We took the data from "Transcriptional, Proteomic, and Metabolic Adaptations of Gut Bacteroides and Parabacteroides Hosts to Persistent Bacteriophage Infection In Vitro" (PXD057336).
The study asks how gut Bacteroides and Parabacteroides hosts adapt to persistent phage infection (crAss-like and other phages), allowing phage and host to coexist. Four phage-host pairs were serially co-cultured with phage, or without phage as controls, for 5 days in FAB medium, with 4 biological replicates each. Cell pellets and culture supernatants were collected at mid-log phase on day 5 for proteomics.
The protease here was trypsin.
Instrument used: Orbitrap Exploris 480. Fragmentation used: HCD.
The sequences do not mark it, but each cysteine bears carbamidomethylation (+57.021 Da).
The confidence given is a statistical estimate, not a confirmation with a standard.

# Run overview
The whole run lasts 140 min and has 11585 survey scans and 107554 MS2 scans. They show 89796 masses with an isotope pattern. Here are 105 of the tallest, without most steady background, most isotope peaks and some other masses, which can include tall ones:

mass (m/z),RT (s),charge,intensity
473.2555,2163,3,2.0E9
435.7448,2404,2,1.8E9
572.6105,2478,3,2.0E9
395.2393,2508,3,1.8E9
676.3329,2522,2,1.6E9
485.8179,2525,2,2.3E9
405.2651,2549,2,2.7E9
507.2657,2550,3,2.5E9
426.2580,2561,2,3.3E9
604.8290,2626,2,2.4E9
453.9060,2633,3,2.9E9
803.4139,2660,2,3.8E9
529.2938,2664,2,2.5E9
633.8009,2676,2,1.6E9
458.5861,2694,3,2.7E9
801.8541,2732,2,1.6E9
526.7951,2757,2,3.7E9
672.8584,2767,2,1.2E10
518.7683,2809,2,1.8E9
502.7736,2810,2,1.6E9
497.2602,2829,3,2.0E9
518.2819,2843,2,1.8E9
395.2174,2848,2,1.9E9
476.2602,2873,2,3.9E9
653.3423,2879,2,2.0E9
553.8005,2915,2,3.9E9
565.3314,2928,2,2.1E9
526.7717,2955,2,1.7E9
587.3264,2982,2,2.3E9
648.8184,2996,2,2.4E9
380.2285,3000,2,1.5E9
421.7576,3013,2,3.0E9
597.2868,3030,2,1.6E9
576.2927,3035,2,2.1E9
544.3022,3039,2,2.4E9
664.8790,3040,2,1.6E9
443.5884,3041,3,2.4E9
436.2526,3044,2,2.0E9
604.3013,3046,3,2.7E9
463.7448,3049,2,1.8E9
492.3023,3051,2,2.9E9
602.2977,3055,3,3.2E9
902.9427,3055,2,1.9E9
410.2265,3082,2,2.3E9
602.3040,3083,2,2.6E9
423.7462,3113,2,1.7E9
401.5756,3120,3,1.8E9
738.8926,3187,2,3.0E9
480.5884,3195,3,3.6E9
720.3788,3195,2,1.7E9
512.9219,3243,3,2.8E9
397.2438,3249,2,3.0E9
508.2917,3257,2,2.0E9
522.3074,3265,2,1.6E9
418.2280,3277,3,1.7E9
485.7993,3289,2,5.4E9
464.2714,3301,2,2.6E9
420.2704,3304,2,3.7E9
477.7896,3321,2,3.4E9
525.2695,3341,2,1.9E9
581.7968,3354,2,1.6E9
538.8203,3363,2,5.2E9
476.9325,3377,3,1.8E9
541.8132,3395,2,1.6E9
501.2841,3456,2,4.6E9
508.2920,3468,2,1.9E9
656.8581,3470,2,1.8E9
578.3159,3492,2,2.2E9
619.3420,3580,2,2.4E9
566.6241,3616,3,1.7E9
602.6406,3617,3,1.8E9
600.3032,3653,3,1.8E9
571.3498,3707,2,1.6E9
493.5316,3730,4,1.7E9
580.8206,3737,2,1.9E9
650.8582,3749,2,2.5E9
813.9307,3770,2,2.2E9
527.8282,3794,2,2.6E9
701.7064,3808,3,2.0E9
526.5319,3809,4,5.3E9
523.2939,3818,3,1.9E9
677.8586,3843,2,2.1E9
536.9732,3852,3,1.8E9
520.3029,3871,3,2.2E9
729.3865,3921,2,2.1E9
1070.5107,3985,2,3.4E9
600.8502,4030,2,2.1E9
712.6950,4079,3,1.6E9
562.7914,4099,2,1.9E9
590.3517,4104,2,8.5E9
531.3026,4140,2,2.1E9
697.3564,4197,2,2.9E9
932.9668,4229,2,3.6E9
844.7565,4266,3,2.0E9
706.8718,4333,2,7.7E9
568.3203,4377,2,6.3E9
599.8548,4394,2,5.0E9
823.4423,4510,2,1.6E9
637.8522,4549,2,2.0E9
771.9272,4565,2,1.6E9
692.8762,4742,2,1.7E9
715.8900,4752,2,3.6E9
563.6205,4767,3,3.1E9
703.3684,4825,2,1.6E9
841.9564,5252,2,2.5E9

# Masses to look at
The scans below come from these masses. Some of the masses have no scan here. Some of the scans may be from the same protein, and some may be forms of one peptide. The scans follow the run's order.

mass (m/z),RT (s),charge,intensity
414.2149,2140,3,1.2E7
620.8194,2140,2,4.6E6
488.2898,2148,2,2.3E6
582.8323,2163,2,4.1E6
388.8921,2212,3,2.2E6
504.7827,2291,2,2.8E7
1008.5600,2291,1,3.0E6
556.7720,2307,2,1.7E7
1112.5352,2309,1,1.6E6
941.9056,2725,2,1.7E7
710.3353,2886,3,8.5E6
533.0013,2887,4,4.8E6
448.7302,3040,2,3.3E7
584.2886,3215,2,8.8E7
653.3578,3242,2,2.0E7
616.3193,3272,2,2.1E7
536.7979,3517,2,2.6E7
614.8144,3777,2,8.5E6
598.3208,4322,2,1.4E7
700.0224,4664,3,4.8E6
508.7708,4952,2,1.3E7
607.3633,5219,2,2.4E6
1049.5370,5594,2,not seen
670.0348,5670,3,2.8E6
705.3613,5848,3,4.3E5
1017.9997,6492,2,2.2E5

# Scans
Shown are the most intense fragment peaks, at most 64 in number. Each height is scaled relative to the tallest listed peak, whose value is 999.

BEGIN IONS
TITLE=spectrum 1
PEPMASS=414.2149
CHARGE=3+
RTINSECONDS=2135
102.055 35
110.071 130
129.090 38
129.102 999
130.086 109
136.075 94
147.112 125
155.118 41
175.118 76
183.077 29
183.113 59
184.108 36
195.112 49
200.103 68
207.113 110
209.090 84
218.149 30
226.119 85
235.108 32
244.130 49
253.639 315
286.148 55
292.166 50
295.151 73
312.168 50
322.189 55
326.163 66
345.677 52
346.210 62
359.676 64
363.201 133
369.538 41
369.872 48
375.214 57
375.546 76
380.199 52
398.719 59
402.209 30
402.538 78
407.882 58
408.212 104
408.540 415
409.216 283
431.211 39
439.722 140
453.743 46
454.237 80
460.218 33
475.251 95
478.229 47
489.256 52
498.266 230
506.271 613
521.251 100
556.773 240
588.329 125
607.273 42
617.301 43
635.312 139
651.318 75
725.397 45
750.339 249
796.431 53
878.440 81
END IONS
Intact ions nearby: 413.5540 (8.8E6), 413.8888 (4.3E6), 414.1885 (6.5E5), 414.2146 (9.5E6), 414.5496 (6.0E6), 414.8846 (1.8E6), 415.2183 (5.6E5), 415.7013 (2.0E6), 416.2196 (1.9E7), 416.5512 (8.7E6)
Best candidate: KAYKDEPSFR (99%)
From: starch synthase (DWX27_15085, A0AAQ0RS80, Bacteroides intestinalis)
Peak labels:
* 506.271 = y4
* 408.540 = p-NH3+++
* 253.639 = y4++
* 409.216 = y3
* 750.339 = y6
* 556.773 = y9++
* 439.722 = y7++
* 635.312 = y5
* 363.201 = b3
* 207.113 = internal AY-CO
* 408.212 = p-H2O+++
* 521.251 = y8++
* 136.075 = imm(Y)
* 878.440 = y7
* 175.118 = y1
* 295.151 = b5-NH3++
* 359.676 = b6-NH3++
* 183.113 = b2-NH3
* 322.189 = y2
* 292.166 = internal YK
* 478.229 = internal AYKD
* 617.301 = y5-H2O
* 431.211 = y7-NH3++
* 102.055 = imm(E)
* 235.108 = internal AY
Probable co-eluting peptide: DKAQAHIEAGAK (3+, m/z 413.55): y1 147.112, y2 218.149, b2 244.130, y4 346.210, y5 475.251, y6 588.329, b6 651.318, y7 725.397, y8 796.431

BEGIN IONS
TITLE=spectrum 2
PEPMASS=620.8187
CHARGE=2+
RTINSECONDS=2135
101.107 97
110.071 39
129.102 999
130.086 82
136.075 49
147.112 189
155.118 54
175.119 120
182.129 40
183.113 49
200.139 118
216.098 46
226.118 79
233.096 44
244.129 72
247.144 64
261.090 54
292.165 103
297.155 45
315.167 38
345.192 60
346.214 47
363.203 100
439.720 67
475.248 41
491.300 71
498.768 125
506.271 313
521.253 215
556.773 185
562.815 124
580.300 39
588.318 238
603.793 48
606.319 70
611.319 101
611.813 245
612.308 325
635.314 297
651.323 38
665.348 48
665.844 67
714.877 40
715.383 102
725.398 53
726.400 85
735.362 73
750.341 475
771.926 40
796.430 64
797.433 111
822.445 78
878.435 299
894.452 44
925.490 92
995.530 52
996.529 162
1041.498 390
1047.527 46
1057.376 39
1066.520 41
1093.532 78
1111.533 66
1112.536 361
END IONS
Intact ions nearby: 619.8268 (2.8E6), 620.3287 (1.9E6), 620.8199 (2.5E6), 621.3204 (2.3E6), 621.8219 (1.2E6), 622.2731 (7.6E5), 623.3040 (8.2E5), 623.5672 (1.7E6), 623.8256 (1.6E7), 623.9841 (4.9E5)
Same neutral mass as scan 1, at another charge and at about the same time. Recurring here: that scan's y1, y4, y5, y6, y7, y7++, y8++ and y9++.
Best candidate: KAYKDEPSFR (99%)
From: starch synthase (DWX27_15085, A0AAQ0RS80, Bacteroides intestinalis)
Peak labels:
* 750.341 = y6
* 1041.498 = y8
* 1112.536 = y9
* 612.308 = p-NH3++
* 506.271 = y4
* 878.435 = y7
* 635.314 = y5
* 611.813 = p-H2O++
* 588.318 = b5-H2O
* 521.253 = y8++
* 556.773 = y9++
* 175.119 = y1
* 200.139 = b2
* 292.165 = internal YK
* 363.203 = b3
* 101.107 = a1
* 735.362 = b6
* 491.300 = b4
* 606.319 = b5
* 439.720 = y7++
* 345.192 = b3-H2O
* 136.075 = imm(Y)
* 183.113 = b2-NH3
* 1066.520 = b9
* 182.129 = b2-H2O
Probable co-eluting peptide: DKAQAHIEAGAK (2+, m/z 619.82): y1 147.112, b2 244.129, b3 315.167, y5 475.248, b6 651.323, y7 725.398, y8 796.430, y10 995.530

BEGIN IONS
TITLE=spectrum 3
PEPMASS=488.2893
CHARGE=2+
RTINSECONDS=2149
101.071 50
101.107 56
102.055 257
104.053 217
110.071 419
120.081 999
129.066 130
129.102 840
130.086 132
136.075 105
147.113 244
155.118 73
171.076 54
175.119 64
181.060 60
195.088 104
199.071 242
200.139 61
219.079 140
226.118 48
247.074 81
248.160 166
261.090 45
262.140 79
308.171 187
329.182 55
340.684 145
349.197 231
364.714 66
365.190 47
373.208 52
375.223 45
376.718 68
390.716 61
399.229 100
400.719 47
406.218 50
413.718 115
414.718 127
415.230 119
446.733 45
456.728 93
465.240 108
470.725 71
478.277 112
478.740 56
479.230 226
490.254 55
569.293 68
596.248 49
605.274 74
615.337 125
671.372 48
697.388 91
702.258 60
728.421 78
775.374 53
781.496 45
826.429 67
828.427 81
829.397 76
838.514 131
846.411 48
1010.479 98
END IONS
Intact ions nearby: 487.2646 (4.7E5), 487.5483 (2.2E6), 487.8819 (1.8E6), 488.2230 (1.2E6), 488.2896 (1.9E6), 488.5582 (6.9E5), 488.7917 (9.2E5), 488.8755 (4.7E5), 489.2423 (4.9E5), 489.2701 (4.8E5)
Best candidate: HGAVIHITK (98%)
From: Glycoside hydrolase family 97 protein (DWZ32_03070, A0AB37MFA6, Bacteroides intestinalis)
Peak labels:
* 129.102 = y1-H2O
* 110.071 = imm(H)
* 147.113 = y1
* 308.171 = b6++
* 248.160 = y2
* 130.086 = y1-NH3
* 838.514 = y8
* 615.337 = b6
* 478.277 = b5
* 195.088 = b2
* 728.421 = b7
* 364.714 = b7++
* 101.107 = imm(K)
* 365.190 = b4
* 781.496 = y7

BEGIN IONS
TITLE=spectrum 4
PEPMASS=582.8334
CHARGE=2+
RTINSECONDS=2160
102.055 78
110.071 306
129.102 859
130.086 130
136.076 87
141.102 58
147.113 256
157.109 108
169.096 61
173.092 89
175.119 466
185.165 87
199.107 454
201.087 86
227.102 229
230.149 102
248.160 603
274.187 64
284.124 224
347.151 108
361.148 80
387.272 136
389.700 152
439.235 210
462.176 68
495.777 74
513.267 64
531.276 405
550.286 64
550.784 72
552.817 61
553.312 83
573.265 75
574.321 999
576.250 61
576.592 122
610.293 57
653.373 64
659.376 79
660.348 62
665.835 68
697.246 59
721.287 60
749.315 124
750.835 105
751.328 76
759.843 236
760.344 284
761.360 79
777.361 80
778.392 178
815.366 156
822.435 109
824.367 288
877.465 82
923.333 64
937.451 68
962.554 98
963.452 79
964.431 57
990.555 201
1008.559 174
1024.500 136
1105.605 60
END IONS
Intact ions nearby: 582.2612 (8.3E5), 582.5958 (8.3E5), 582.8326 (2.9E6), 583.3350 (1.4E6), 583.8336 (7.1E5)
Best candidate: RNQLHEVIR (99%)
From: starch synthase (DWX27_15085, A0AAQ0RS80, Bacteroides intestinalis)
Peak labels:
* 574.321 = p-NH3++
* 175.119 = y1
* 110.071 = imm(H)
* 439.235 = b7++
* 990.555 = b8
* 778.392 = b6
* 1008.559 = y8
* 389.700 = b6++
* 387.272 = y3
* 157.109 = y1-H2O
* 962.554 = a8
* 877.465 = b7
* 102.055 = imm(E)
* 495.777 = b8++
* 653.373 = y5

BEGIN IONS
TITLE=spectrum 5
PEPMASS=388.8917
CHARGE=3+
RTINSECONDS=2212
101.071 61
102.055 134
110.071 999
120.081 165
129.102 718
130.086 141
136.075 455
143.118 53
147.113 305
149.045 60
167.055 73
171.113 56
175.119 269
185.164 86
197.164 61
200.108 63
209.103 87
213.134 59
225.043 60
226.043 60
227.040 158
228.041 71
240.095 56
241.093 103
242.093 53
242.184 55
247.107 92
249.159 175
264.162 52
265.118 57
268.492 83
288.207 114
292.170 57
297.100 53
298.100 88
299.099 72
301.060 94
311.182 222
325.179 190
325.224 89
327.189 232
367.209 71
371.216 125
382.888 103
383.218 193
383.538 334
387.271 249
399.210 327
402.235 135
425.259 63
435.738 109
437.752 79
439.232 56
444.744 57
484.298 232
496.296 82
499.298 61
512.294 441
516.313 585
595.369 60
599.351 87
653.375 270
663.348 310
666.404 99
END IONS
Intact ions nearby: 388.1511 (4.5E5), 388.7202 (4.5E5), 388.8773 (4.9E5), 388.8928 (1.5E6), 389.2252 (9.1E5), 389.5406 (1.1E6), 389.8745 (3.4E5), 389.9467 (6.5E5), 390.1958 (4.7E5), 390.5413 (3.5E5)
The same neutral mass as scan 4, in a different charge state. The peaks in common include that scan's b7++, y1, y3 and y5.
Best candidate: RNQLHEVIR (99%)
From: starch synthase (DWX27_15085, A0AAQ0RS80, Bacteroides intestinalis)
Peak labels:
* 110.071 = imm(H)
* 516.313 = y4
* 512.294 = b4
* 399.210 = b3
* 653.375 = y5
* 175.119 = y1
* 387.271 = y3
* 327.189 = y5++
* 484.298 = a4
* 383.218 = p-NH3+++
* 325.179 = b5++
* 102.055 = imm(E)
* 371.216 = a3
* 382.888 = p-H2O+++
* 200.108 = b3++
* 101.071 = imm(Q)
* 439.232 = b7++
Probable co-eluting peptide: EYAHAVAHIR (3+, m/z 389.54): y3 425.259, y4 496.296, y5 595.369, y6 666.404

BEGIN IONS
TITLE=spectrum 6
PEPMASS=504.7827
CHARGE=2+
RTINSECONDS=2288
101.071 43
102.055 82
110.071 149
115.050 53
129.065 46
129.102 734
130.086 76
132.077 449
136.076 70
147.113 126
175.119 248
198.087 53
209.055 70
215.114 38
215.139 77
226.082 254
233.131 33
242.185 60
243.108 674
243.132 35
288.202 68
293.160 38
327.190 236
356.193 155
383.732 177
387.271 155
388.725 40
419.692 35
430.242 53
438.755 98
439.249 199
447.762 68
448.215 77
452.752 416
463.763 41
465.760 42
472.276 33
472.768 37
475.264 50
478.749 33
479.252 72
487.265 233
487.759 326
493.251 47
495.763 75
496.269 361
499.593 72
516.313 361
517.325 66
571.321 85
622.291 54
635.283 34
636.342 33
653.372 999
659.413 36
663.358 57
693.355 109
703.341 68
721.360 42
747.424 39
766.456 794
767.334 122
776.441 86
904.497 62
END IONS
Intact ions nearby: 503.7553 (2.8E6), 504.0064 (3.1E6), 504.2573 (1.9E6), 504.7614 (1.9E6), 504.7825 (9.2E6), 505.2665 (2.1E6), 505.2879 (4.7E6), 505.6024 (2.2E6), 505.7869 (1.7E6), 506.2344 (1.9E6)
Against scan 4, this peptide measures about 156.10 Da lighter. Shared peaks include scan 4's y1, y3 and y5. Shifted by that mass: scan 4's b6 to 622.291 (b5 here), b7 to 721.360 (b6 here).
Best candidate: NQLHEVIR (99%)
From: starch synthase (DWX27_15085, A0AAQ0RS80, Bacteroides intestinalis)
Peak labels:
* 653.372 = y5
* 766.456 = y6
* 243.108 = b2
* 516.313 = y4
* 496.269 = p-NH3++
* 226.082 = b2-NH3
* 175.119 = y1
* 327.190 = y5++
* 439.249 = y7-NH3++
* 383.732 = y6++
* 387.271 = y3
* 356.193 = b3
* 110.071 = imm(H)
* 438.755 = y7-H2O++
* 102.055 = imm(E)
* 288.202 = y2
* 447.762 = y7++
* 622.291 = b5
* 493.251 = b4
* 101.071 = imm(Q)
* 721.360 = b6
* 215.114 = a2
* 636.342 = y5-NH3

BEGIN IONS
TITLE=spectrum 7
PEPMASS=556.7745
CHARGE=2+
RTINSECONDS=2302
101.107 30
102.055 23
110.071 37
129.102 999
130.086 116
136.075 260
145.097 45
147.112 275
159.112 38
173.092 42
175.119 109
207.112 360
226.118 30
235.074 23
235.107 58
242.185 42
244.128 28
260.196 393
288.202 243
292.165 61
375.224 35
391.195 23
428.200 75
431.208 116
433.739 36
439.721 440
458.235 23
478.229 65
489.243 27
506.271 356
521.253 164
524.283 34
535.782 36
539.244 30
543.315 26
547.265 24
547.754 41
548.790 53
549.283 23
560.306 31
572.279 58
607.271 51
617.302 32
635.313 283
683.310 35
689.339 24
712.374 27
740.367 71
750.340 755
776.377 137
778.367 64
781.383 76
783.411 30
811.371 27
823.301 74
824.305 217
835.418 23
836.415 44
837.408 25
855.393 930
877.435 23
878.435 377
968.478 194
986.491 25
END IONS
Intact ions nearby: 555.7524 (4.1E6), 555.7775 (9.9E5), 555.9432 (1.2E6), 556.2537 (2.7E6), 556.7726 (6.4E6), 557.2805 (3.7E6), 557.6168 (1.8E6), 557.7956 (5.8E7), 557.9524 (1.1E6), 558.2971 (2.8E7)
Relative to scan 2, the neutral mass is about 128.09 Da lighter. The peaks in common include that scan's y1, y4, y5, y6, y7, y7++ and y8++. Shifted by that mass: that scan's b3 to 235.107 (b2 here), b5 to 478.229 (b4 here), b6 to 607.271 (b5 here).
Best candidate: AYKDEPSFR (99%)
From: starch synthase (DWX27_15085, A0AAQ0RS80, Bacteroides intestinalis)
Peak labels:
* 750.340 = y6
* 439.721 = y7++
* 878.435 = y7
* 207.112 = a2
* 506.271 = y4
* 635.313 = y5
* 136.075 = imm(Y)
* 521.253 = y8++
* 431.208 = y7-NH3++
* 175.119 = y1
* 478.229 = b4
* 292.165 = internal YK
* 235.107 = b2
* 607.271 = b5
* 617.302 = y5-H2O
* 101.107 = imm(K)
* 244.128 = internal KD
* 489.243 = y4-NH3
* 102.055 = imm(E)

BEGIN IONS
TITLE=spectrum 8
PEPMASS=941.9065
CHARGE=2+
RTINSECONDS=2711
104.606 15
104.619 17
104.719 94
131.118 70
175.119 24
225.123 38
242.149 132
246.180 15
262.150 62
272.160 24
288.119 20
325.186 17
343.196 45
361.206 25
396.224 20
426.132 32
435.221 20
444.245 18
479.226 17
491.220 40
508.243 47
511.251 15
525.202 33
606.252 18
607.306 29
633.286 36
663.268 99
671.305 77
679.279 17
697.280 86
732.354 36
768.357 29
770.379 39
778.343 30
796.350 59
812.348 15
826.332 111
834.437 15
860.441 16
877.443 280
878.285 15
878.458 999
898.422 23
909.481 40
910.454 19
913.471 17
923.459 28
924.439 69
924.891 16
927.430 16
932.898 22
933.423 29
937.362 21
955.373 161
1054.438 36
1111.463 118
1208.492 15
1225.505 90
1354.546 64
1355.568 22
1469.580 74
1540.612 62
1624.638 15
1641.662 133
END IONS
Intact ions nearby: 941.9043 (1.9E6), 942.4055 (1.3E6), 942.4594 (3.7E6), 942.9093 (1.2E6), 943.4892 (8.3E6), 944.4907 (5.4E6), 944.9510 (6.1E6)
Best candidate: LQTADENGVEYGDNDSR (99%)
From: starch synthase (DWX27_15085, A0AAQ0RS80, Bacteroides intestinalis)
Peak labels:
* 955.373 = y8
* 1641.662 = y15
* 242.149 = b2
* 1111.463 = y10
* 826.332 = y7
* 663.268 = y6
* 1225.505 = y11
* 1469.580 = y13
* 1354.546 = y12
* 1540.612 = y14
* 262.150 = y2
* 343.196 = b3
* 491.220 = y4
* 225.123 = b2-NH3
* 1054.438 = y9
* 175.119 = y1
* 932.898 = p-H2O++
* 937.362 = y8-H2O
* 396.224 = b4-H2O
* 288.119 = internal TAD
* 606.252 = y5
* 325.186 = b3-H2O
* 812.348 = b8-NH3
* 1624.638 = y15-NH3
* 511.251 = b5-H2O

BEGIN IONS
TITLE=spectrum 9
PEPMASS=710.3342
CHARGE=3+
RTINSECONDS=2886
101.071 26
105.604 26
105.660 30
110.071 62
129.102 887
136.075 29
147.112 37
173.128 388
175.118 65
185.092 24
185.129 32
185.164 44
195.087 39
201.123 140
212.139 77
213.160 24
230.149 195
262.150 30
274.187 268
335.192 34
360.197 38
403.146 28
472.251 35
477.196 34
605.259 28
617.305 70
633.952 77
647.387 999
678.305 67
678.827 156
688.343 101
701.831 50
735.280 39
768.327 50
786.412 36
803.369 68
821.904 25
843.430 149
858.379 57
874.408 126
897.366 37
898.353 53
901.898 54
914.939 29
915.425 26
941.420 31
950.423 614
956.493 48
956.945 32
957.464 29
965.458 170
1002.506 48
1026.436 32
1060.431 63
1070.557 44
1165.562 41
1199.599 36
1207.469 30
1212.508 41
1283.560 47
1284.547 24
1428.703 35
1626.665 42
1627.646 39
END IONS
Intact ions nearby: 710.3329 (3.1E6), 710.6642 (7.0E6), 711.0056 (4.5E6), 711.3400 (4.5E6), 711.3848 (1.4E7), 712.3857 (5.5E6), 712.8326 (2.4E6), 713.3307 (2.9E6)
Best candidate: TKPSYEEEYKADAPMDVR (99%)
From: Glycoside hydrolase family 97 protein (DWZ32_03070, A0AB37MFA6, Bacteroides intestinalis)
Peak labels:
* 950.423 = y16++
* 274.187 = y2
* 230.149 = b2
* 874.408 = y8
* 688.343 = y6
* 633.952 = y16+++
* 212.139 = b2-H2O
* 617.305 = y5
* 803.369 = y7
* 175.118 = y1
* 858.379 = y14++
* 901.898 = y15++
* 1002.506 = y9
* 1165.562 = y10
* 735.280 = internal PSYEEE
* 477.196 = internal PSYE
* 941.420 = y16-H2O++
* 136.075 = imm(Y)
Probable co-eluting peptide: TVTGEDVTQENLGGASVHSTK (3+, m/z 710.68): y1 147.112, b2 201.123, y3 335.192, y4 472.251, y8 786.412, y9 843.430, y11 1070.557, y12 1199.599, y14 1428.703

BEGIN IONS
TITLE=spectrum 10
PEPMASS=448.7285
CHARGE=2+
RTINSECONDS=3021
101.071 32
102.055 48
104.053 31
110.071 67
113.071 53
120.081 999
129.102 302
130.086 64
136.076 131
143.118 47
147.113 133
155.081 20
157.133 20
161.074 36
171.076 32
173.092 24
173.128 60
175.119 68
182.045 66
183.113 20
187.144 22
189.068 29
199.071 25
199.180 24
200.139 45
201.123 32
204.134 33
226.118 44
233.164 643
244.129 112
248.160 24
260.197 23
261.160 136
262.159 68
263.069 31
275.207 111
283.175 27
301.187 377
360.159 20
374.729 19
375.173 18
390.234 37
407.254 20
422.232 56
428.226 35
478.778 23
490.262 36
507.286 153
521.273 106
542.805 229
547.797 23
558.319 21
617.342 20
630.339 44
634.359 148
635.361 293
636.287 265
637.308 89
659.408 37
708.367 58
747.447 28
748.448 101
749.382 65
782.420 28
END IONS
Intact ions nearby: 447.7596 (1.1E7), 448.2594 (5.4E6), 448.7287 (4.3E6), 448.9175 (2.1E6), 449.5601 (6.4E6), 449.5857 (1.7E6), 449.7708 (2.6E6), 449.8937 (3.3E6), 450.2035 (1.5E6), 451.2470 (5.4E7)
Best candidate: FIDGYPGK (99%)
From: Glycoside hydrolase family 97 protein (DWZ32_03070, A0AB37MFA6, Bacteroides intestinalis)
Peak labels:
* 120.081 = imm(F)
* 233.164 = a2
* 301.187 = y3
* 129.102 = y1-H2O
* 261.160 = b2
* 147.113 = y1
* 136.076 = imm(Y)
* 521.273 = y5
* 749.382 = y7
* 130.086 = y1-NH3
* 204.134 = y2
* 283.175 = y3-H2O
* 155.081 = internal PG

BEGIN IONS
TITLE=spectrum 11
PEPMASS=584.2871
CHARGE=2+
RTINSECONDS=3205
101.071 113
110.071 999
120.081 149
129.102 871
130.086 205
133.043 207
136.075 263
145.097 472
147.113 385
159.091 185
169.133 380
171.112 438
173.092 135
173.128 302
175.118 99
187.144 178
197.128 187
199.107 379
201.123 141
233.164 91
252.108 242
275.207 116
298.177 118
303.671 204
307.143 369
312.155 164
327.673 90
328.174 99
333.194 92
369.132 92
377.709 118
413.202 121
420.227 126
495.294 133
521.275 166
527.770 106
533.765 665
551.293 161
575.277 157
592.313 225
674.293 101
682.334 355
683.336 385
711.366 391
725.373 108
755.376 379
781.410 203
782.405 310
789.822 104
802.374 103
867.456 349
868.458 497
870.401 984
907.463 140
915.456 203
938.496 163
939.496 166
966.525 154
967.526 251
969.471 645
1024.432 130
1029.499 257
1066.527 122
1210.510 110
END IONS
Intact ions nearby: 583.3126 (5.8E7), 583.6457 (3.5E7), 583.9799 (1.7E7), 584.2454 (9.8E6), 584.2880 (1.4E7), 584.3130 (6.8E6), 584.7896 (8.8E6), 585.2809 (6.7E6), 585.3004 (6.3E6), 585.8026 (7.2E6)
Best candidate: TPVDYATLCK (99%)
From: starch synthase (DWX27_15085, A0AAQ0RS80, Bacteroides intestinalis)
Peak labels:
* 870.401 = y7
* 129.102 = y1-H2O
* 533.765 = y9++
* 969.471 = y8
* 171.112 = a2
* 147.113 = y1
* 199.107 = b2
* 755.376 = y6
* 307.143 = y2
* 136.075 = imm(Y)
* 592.313 = y5
* 133.043 = imm(C(cam))
* 130.086 = y1-NH3
* 521.275 = y4
* 312.155 = internal PVD
* 420.227 = y3
* 1066.527 = y9
* 413.202 = b4
* 298.177 = b3
Probable co-eluting peptide: SLVHNMVVGVSEGYKK (3+, m/z 582.98): b2 201.123, y2 275.207, y4 495.294, b5 551.293, b6 682.334, y6 711.366, y8 867.456, y9 966.525

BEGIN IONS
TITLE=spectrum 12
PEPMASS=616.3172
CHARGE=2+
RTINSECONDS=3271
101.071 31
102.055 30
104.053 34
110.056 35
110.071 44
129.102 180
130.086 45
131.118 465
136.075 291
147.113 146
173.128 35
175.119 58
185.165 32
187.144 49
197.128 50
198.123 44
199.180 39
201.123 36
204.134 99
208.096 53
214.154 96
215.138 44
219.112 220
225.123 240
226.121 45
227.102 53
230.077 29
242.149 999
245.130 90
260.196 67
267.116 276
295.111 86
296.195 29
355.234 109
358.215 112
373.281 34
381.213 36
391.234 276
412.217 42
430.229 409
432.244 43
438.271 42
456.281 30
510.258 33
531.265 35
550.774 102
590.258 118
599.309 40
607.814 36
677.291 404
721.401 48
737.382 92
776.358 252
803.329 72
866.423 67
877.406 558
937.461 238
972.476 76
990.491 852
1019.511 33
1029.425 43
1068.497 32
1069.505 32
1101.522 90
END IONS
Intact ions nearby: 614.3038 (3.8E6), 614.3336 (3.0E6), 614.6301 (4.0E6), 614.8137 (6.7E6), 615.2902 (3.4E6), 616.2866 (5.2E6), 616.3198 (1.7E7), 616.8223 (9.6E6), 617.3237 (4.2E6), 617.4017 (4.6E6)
Best candidate: LQLTVSCPEGK (90%)
From: Glycoside hydrolase family 97 protein (DWZ32_03070, A0AB37MFA6, Bacteroides intestinalis)
Peak labels:
* 242.149 = b2
* 990.491 = y9
* 877.406 = y8
* 430.229 = y4
* 677.291 = y6
* 776.358 = y7
* 225.123 = b2-NH3
* 129.102 = y1-H2O
* 147.113 = y1
* 590.258 = y5
* 355.234 = b3
* 550.774 = y10-H2O++
* 204.134 = y2
* 214.154 = a2
* 1101.522 = y10-NH3
* 972.476 = y9-H2O
* 227.102 = internal PE
* 197.128 = internal LT-H2O
* 187.144 = internal LT-CO
* 130.086 = y1-NH3
* 215.138 = internal LT
* 438.271 = b4-H2O
* 412.217 = y4-H2O
* 201.123 = internal TV
* 173.128 = internal TV-CO
* 1069.505 = b10-NH3 iso1
* 1068.497 = b10-NH3
* 101.071 = imm(Q)
* 102.055 = imm(E)
* 456.281 = b4

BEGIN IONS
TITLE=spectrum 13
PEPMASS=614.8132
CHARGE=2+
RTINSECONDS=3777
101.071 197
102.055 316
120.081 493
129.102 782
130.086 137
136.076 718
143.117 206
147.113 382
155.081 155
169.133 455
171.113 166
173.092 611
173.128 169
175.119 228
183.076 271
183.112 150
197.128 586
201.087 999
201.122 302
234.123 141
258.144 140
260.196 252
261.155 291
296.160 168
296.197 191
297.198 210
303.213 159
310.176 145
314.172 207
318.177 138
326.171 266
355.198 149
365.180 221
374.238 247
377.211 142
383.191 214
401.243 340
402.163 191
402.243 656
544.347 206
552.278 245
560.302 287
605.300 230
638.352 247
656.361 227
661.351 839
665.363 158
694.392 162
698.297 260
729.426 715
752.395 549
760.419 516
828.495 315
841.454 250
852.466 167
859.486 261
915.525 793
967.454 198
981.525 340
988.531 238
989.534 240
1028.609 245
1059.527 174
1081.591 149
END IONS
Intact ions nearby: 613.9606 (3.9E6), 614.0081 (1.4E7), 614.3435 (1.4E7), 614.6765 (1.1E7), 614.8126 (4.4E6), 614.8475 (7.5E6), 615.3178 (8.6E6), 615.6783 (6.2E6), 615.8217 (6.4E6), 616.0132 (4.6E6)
Best candidate: EALYSLAYNGK (99%)
From: Glycoside hydrolase family 97 protein (DWZ32_03070, A0AB37MFA6, Bacteroides intestinalis)
Peak labels:
* 201.087 = b2
* 129.102 = y1-H2O
* 136.076 = imm(Y)
* 173.092 = a2
* 752.395 = y7
* 147.113 = y1
* 102.055 = a1
* 183.076 = b2-H2O
* 552.278 = y5
* 314.172 = b3
* 296.160 = b3-H2O
* 665.363 = y6
* 318.177 = y3
* 130.086 = y1-NH3
Probable co-eluting peptide: LKDTPTPVEVVTANDIK (3+, m/z 614.01): y2 260.196, y5 560.302, b6 656.361, y6 661.351, y7 760.419, y8 859.486, b9 981.525, y9 988.531

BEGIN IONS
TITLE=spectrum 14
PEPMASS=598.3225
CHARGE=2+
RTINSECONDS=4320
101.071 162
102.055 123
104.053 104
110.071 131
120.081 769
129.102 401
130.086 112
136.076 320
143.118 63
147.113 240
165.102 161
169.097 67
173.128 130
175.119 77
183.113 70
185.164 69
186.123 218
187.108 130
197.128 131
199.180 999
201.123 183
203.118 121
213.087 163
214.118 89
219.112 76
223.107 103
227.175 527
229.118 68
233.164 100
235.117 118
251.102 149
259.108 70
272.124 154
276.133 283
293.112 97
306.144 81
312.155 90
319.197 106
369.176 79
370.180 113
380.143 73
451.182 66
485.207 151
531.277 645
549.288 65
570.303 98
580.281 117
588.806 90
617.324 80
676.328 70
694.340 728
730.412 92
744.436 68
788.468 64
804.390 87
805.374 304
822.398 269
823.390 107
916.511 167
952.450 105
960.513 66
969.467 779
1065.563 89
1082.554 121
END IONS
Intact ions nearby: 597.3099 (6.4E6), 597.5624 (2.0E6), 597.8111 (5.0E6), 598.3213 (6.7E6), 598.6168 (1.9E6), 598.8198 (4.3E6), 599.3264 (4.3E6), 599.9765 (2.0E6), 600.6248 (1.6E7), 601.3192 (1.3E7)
Best candidate: LLFQYPDATK (99%)
From: Glycoside hydrolase family 97 protein (DWZ32_03070, A0AB37MFA6, Bacteroides intestinalis)
Peak labels:
* 199.180 = a2
* 969.467 = y8
* 120.081 = imm(F)
* 694.340 = y6
* 531.277 = y5
* 227.175 = b2
* 129.102 = y1-H2O
* 136.076 = imm(Y)
* 805.374 = y7-NH3
* 276.133 = internal FQ
* 822.398 = y7
* 147.113 = y1
* 213.087 = internal PD
* 101.071 = imm(Q)
* 1082.554 = y9
* 130.086 = y1-NH3
* 319.197 = y3
* 804.390 = y7-H2O
* 676.328 = y6-H2O

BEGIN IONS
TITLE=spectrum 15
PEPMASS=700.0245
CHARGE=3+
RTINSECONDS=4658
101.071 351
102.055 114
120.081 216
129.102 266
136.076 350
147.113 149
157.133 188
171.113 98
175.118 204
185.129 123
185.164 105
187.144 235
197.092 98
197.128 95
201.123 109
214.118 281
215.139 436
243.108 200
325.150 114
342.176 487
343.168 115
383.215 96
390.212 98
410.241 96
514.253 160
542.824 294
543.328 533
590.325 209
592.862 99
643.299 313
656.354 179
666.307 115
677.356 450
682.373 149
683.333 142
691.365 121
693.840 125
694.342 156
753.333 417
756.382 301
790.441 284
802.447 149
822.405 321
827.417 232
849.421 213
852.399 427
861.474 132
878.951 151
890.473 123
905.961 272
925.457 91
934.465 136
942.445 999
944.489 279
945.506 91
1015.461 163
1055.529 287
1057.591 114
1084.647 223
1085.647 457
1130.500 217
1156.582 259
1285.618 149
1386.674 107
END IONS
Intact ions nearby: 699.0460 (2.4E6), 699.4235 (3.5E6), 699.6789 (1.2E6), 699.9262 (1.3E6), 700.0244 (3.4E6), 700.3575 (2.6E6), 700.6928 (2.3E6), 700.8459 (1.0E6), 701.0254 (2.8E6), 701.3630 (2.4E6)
Best candidate: VNQIGTLSETLDAIEMAHR (99%)
From: Enolase (eno_2, A0A174TN33, Parabacteroides distasonis)
Peak labels:
* 942.445 = y8
* 342.176 = b3
* 101.071 = imm(Q)
* 822.405 = y15++
* 643.299 = y5
* 756.382 = y6
* 1055.529 = y9
* 214.118 = b2
* 1156.582 = y10
* 827.417 = y7
* 175.118 = y1
* 514.253 = y4
* 694.342 = p-NH3+++
* 878.951 = y16++
* 1285.618 = y11
* 934.465 = y17-NH3++
* 102.055 = imm(E)
* 325.150 = b3-NH3
* 197.092 = b2-NH3
* 383.215 = y3
* 925.457 = b9-NH3
Probable co-eluting peptide: VPLKEM[+15.9949]SSYSTALSSLTGGR (3+, m/z 700.69): b2 197.128, y4 390.212, y6 590.325, y7 677.356, y8 790.441, y9 861.474

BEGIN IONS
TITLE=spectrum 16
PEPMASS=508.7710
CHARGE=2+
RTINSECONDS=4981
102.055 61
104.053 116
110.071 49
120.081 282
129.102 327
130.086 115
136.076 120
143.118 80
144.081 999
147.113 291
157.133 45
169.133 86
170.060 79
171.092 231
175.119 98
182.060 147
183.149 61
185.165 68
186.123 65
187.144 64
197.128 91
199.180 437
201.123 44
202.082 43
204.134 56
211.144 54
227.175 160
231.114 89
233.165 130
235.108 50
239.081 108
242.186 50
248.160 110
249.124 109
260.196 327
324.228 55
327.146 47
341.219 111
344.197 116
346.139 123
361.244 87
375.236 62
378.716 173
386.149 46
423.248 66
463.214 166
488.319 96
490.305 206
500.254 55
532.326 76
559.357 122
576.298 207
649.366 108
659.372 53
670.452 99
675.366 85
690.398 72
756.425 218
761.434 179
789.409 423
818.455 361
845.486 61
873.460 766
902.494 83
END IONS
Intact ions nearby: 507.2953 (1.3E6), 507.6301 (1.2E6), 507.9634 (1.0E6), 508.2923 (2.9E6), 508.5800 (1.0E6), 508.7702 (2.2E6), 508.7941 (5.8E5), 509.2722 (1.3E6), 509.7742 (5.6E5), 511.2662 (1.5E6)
Best candidate: none found
Seems to contain ions of: IINVLGSDGK (2+, m/z 508.30): y1 147.113, y2 204.134, b2 227.175, b3 341.219, y5 463.214, y6 576.298, y7 675.366, y8 789.409, y9 902.494

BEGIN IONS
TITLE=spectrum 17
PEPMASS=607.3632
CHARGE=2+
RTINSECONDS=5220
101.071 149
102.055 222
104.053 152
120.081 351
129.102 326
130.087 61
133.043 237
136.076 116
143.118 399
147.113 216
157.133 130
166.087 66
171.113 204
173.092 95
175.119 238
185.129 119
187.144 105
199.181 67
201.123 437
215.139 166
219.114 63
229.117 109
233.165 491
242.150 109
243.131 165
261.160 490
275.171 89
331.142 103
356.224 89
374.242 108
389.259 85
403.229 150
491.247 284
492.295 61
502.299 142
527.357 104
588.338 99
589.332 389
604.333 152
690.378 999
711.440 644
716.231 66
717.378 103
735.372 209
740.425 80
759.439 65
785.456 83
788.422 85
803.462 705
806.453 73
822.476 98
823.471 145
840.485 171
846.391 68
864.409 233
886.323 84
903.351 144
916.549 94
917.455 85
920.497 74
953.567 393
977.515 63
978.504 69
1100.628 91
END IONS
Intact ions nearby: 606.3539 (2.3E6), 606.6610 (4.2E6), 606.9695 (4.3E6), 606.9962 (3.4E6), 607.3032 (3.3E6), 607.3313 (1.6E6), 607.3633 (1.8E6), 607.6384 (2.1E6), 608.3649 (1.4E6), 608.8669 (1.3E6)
Best candidate: IFLEPSPLGLK (99%)
From: a variant or close relative of Glycoside hydrolase family 97 protein (DWZ32_03070, A0AB37MFA6, Bacteroides intestinalis)
Peak labels:
* 711.440 = y7
* 233.165 = a2
* 261.160 = b2
* 953.567 = y9
* 120.081 = imm(F)
* 129.102 = y1-H2O
* 102.055 = imm(E)
* 147.113 = y1
* 840.485 = y8
* 374.242 = b3
* 527.357 = y5
* 822.476 = y8-H2O
* 1100.628 = y10
* 356.224 = y7++
* 130.087 = y1-NH3
Probable co-eluting peptide: GICGTDANNLLTSVVER (3+, m/z 606.97): b2 171.113, y1 175.119, b3 331.142, y3 403.229, y4 502.299, y5 589.332, y6 690.378, y7 803.462, y8 916.549

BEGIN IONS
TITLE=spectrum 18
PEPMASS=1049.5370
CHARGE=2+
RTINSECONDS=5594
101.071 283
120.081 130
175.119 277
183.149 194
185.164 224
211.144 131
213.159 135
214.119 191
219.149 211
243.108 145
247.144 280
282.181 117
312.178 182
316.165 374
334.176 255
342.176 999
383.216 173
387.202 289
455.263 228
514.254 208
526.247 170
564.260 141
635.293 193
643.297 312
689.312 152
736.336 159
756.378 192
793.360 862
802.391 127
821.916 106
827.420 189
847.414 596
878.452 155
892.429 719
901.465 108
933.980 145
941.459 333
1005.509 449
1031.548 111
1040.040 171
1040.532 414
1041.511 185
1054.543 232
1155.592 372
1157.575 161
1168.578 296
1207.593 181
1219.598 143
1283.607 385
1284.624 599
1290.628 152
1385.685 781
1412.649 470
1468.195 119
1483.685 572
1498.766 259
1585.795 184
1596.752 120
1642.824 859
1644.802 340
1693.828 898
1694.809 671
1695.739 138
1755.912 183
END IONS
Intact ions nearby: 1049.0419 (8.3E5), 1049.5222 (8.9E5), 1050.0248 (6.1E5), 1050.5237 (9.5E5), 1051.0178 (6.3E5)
Best candidate: VNQIGSLTETLNAIEMAHR picked at isotope +1 (90%)
From: Enolase (eno, A0A139LVL8, Bacteroides intestinalis)
Peak labels:
* 342.176 = b3
* 1642.824 = y15
* 1385.685 = y12
* 1284.624 = y11
* 1040.532 = p-NH3++
* 1155.592 = y10
* 941.459 = y8
* 643.297 = y5
* 101.071 = imm(Q)
* 175.119 = y1
* 1498.766 = y13
* 1054.543 = y9
* 455.263 = b4
* 514.254 = y4
* 756.378 = y6
* 214.119 = b2
* 827.420 = y7
* 1585.795 = y14
* 1755.912 = y16
* 312.178 = y2
* 383.216 = y3
* 1040.040 = p-H2O++
* 878.452 = y16++
* 933.980 = y17-NH3++
* 243.108 = internal NQ
* 821.916 = y15++
Probable co-eluting peptide: VFSAPIAEDYIVGTANGMSR (2+, m/z 1049.51): b2 247.144, b3 334.176, y6 635.293, y7 736.336, y8 793.360, y9 892.429, y10 1005.509, y11 1168.578, y12 1283.607, y13 1412.649, y14 1483.685, y16 1693.828

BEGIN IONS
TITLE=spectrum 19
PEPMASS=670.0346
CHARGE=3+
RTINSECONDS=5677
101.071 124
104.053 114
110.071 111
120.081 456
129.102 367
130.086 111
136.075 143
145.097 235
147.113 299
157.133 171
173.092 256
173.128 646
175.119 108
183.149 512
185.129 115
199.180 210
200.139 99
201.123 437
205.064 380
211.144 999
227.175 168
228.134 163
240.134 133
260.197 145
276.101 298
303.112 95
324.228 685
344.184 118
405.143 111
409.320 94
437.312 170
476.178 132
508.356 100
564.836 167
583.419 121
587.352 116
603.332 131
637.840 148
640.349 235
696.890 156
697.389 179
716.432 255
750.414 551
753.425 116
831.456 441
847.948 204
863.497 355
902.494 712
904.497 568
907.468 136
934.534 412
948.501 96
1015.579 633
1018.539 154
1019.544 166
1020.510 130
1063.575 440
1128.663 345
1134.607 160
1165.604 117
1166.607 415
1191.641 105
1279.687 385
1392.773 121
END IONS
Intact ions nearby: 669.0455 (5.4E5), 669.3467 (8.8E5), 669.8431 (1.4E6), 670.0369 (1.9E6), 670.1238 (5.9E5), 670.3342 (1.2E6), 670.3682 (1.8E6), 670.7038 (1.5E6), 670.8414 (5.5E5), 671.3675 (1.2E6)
Best candidate: LSGMNLIIDDTDHPLIIK (90%)
From: starch synthase (DWX27_15085, A0AAQ0RS80, Bacteroides intestinalis)
Peak labels:
* 324.228 = internal PLI
* 173.128 = a2
* 201.123 = b2
* 1166.607 = y10
* 1279.687 = y11
* 129.102 = y1-H2O
* 147.113 = y1
* 640.349 = y11++
* 697.389 = y12++ iso1
* 437.312 = internal PLII
* 696.890 = y12++
* 260.197 = y2
* 240.134 = b3-H2O
* 583.419 = y5
* 1392.773 = y12
* 753.425 = y13++
* 104.053 = imm(M)
* 130.086 = y1-NH3
* 110.071 = imm(H)
* 303.112 = internal GMN
Probable co-eluting peptide: M[+15.9949]GAEAIYDLLAR (2+, m/z 669.84): y1 175.119, b2 205.064, b3 276.101, b4 405.143, b5 476.178, y5 587.352, y6 750.414, y7 863.497, y8 934.534, y9 1063.575, y11 1191.641

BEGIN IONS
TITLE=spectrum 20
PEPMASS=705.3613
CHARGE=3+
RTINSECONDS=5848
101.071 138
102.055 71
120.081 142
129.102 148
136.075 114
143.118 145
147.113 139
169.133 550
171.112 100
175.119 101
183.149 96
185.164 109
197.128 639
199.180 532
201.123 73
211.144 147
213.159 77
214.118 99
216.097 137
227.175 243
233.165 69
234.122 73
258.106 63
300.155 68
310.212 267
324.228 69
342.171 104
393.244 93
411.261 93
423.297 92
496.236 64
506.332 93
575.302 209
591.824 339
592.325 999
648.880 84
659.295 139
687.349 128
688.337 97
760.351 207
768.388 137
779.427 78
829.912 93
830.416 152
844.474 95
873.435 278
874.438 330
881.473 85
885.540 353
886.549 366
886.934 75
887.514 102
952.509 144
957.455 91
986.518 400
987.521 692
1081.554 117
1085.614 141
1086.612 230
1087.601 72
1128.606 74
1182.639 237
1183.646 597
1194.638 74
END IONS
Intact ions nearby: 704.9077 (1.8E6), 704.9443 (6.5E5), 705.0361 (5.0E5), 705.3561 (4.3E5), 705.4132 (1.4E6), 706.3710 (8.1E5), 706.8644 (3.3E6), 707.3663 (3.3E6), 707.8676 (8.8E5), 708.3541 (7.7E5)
Best candidate: VNQIGSLTETLNAIEM[+15.9949]AHR picked at isotope +1 (60%)
From: Enolase (eno, A0A139LVL8, Bacteroides intestinalis), if the peptide is right
Peak labels:
* 830.416 = y15++ iso1
* 659.295 = y5
* 101.071 = imm(Q)
* 175.119 = y1
* 214.118 = b2
* 829.912 = y15++
* 957.455 = y8
* 102.055 = imm(E)
Probable co-eluting peptide: ILPVIITYYADK (2+, m/z 704.91): y1 147.113, b2 227.175, b3 324.228, b4 423.297, y4 496.236, y6 760.351, y7 873.435, y8 986.518, y10 1182.639

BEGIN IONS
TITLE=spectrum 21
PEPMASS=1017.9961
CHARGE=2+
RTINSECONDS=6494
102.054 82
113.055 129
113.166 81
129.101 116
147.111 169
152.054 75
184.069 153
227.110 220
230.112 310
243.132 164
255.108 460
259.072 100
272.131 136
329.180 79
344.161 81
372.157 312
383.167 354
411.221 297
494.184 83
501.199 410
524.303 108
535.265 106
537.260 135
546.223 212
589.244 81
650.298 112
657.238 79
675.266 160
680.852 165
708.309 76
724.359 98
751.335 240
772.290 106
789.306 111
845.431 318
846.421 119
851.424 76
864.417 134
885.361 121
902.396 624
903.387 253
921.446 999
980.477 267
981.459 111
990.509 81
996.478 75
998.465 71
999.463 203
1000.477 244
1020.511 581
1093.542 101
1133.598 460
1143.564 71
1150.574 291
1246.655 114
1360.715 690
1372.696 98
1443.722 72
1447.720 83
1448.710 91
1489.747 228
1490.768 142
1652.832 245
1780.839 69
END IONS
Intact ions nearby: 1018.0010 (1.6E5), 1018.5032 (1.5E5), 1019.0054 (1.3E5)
Best candidate: [-17.0265]-QM[+15.9949]LESSPLGLETNVGDFAK (90%)
From: Glycoside hydrolase family 97 protein (DWZ32_03070, A0AB37MFA6, Bacteroides intestinalis)
Peak labels:
* 1360.715 = y13
* 501.199 = b4
* 372.157 = b3
* 1150.574 = y11
* 980.477 = y9
* 147.111 = y1
* 680.852 = y13++
* 675.266 = b6
* 537.260 = y5
* 129.101 = y1-H2O
* 1246.655 = y12-NH3
* 1093.542 = y10
* 259.072 = b2
* 1447.720 = y14
* 102.054 = imm(E)
* 344.161 = a3
* 851.424 = y8

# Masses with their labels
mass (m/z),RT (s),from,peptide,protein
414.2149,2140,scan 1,KAYKDEPSFR,starch synthase (A0AAQ0RS80)
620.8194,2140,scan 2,KAYKDEPSFR,starch synthase (A0AAQ0RS80)
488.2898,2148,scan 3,HGAVIHITK,Glycoside hydrolase family 97 protein (A0AB37MFA6)
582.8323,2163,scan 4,RNQLHEVIR,starch synthase (A0AAQ0RS80)
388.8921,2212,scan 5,RNQLHEVIR,starch synthase (A0AAQ0RS80)
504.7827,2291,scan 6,NQLHEVIR,starch synthase (A0AAQ0RS80)
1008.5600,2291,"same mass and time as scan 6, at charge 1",NQLHEVIR,starch synthase (A0AAQ0RS80)
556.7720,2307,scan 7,AYKDEPSFR,starch synthase (A0AAQ0RS80)
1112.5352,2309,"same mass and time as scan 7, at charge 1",AYKDEPSFR,starch synthase (A0AAQ0RS80)
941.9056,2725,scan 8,LQTADENGVEYGDNDSR,starch synthase (A0AAQ0RS80)
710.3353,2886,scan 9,TKPSYEEEYKADAPMDVR,Glycoside hydrolase family 97 protein (A0AB37MFA6)
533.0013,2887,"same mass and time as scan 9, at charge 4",TKPSYEEEYKADAPMDVR,Glycoside hydrolase family 97 protein (A0AB37MFA6)
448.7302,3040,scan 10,FIDGYPGK,Glycoside hydrolase family 97 protein (A0AB37MFA6)
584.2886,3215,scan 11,TPVDYATLCK,starch synthase (A0AAQ0RS80)
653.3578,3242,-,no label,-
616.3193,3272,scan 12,LQLTVSCPEGK,Glycoside hydrolase family 97 protein (A0AB37MFA6)
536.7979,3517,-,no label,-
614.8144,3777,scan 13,EALYSLAYNGK,Glycoside hydrolase family 97 protein (A0AB37MFA6)
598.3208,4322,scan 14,LLFQYPDATK,Glycoside hydrolase family 97 protein (A0AB37MFA6)
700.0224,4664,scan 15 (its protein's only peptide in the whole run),VNQIGTLSETLDAIEMAHR,Enolase (A0A174TN33) (rests on one peptide)
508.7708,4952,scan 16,no label,-
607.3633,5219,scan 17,IFLEPSPLGLK,a variant or close relative of Glycoside hydrolase family 97 protein (A0AB37MFA6)
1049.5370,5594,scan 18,VNQIGSLTETLNAIEMAHR picked at isotope +1,eno
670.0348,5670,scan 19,LSGMNLIIDDTDHPLIIK,starch synthase (A0AAQ0RS80)
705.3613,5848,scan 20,VNQIGSLTETLNAIEM[+15.9949]AHR picked at isotope +1 (uncertain),"eno, if the peptide is right"
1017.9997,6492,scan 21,[-17.0265]-QM[+15.9949]LESSPLGLETNVGDFAK,Glycoside hydrolase family 97 protein (A0AB37MFA6)

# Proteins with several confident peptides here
- Scans 1, 2, 4, 5, 6, 7, 8, 11 and 19: 7 peptides of starch synthase (DWX27_15085, A0AAQ0RS80, Bacteroides intestinalis). These scans cover residues 55-81, 105-121, 159-168 and 208-217 of its 274 residues.
- Scans 3, 9, 10, 12, 13, 14, 17 and 21: 8 peptides of Glycoside hydrolase family 97 protein (DWZ32_03070, A0AB37MFA6, Bacteroides intestinalis) or of its close relatives.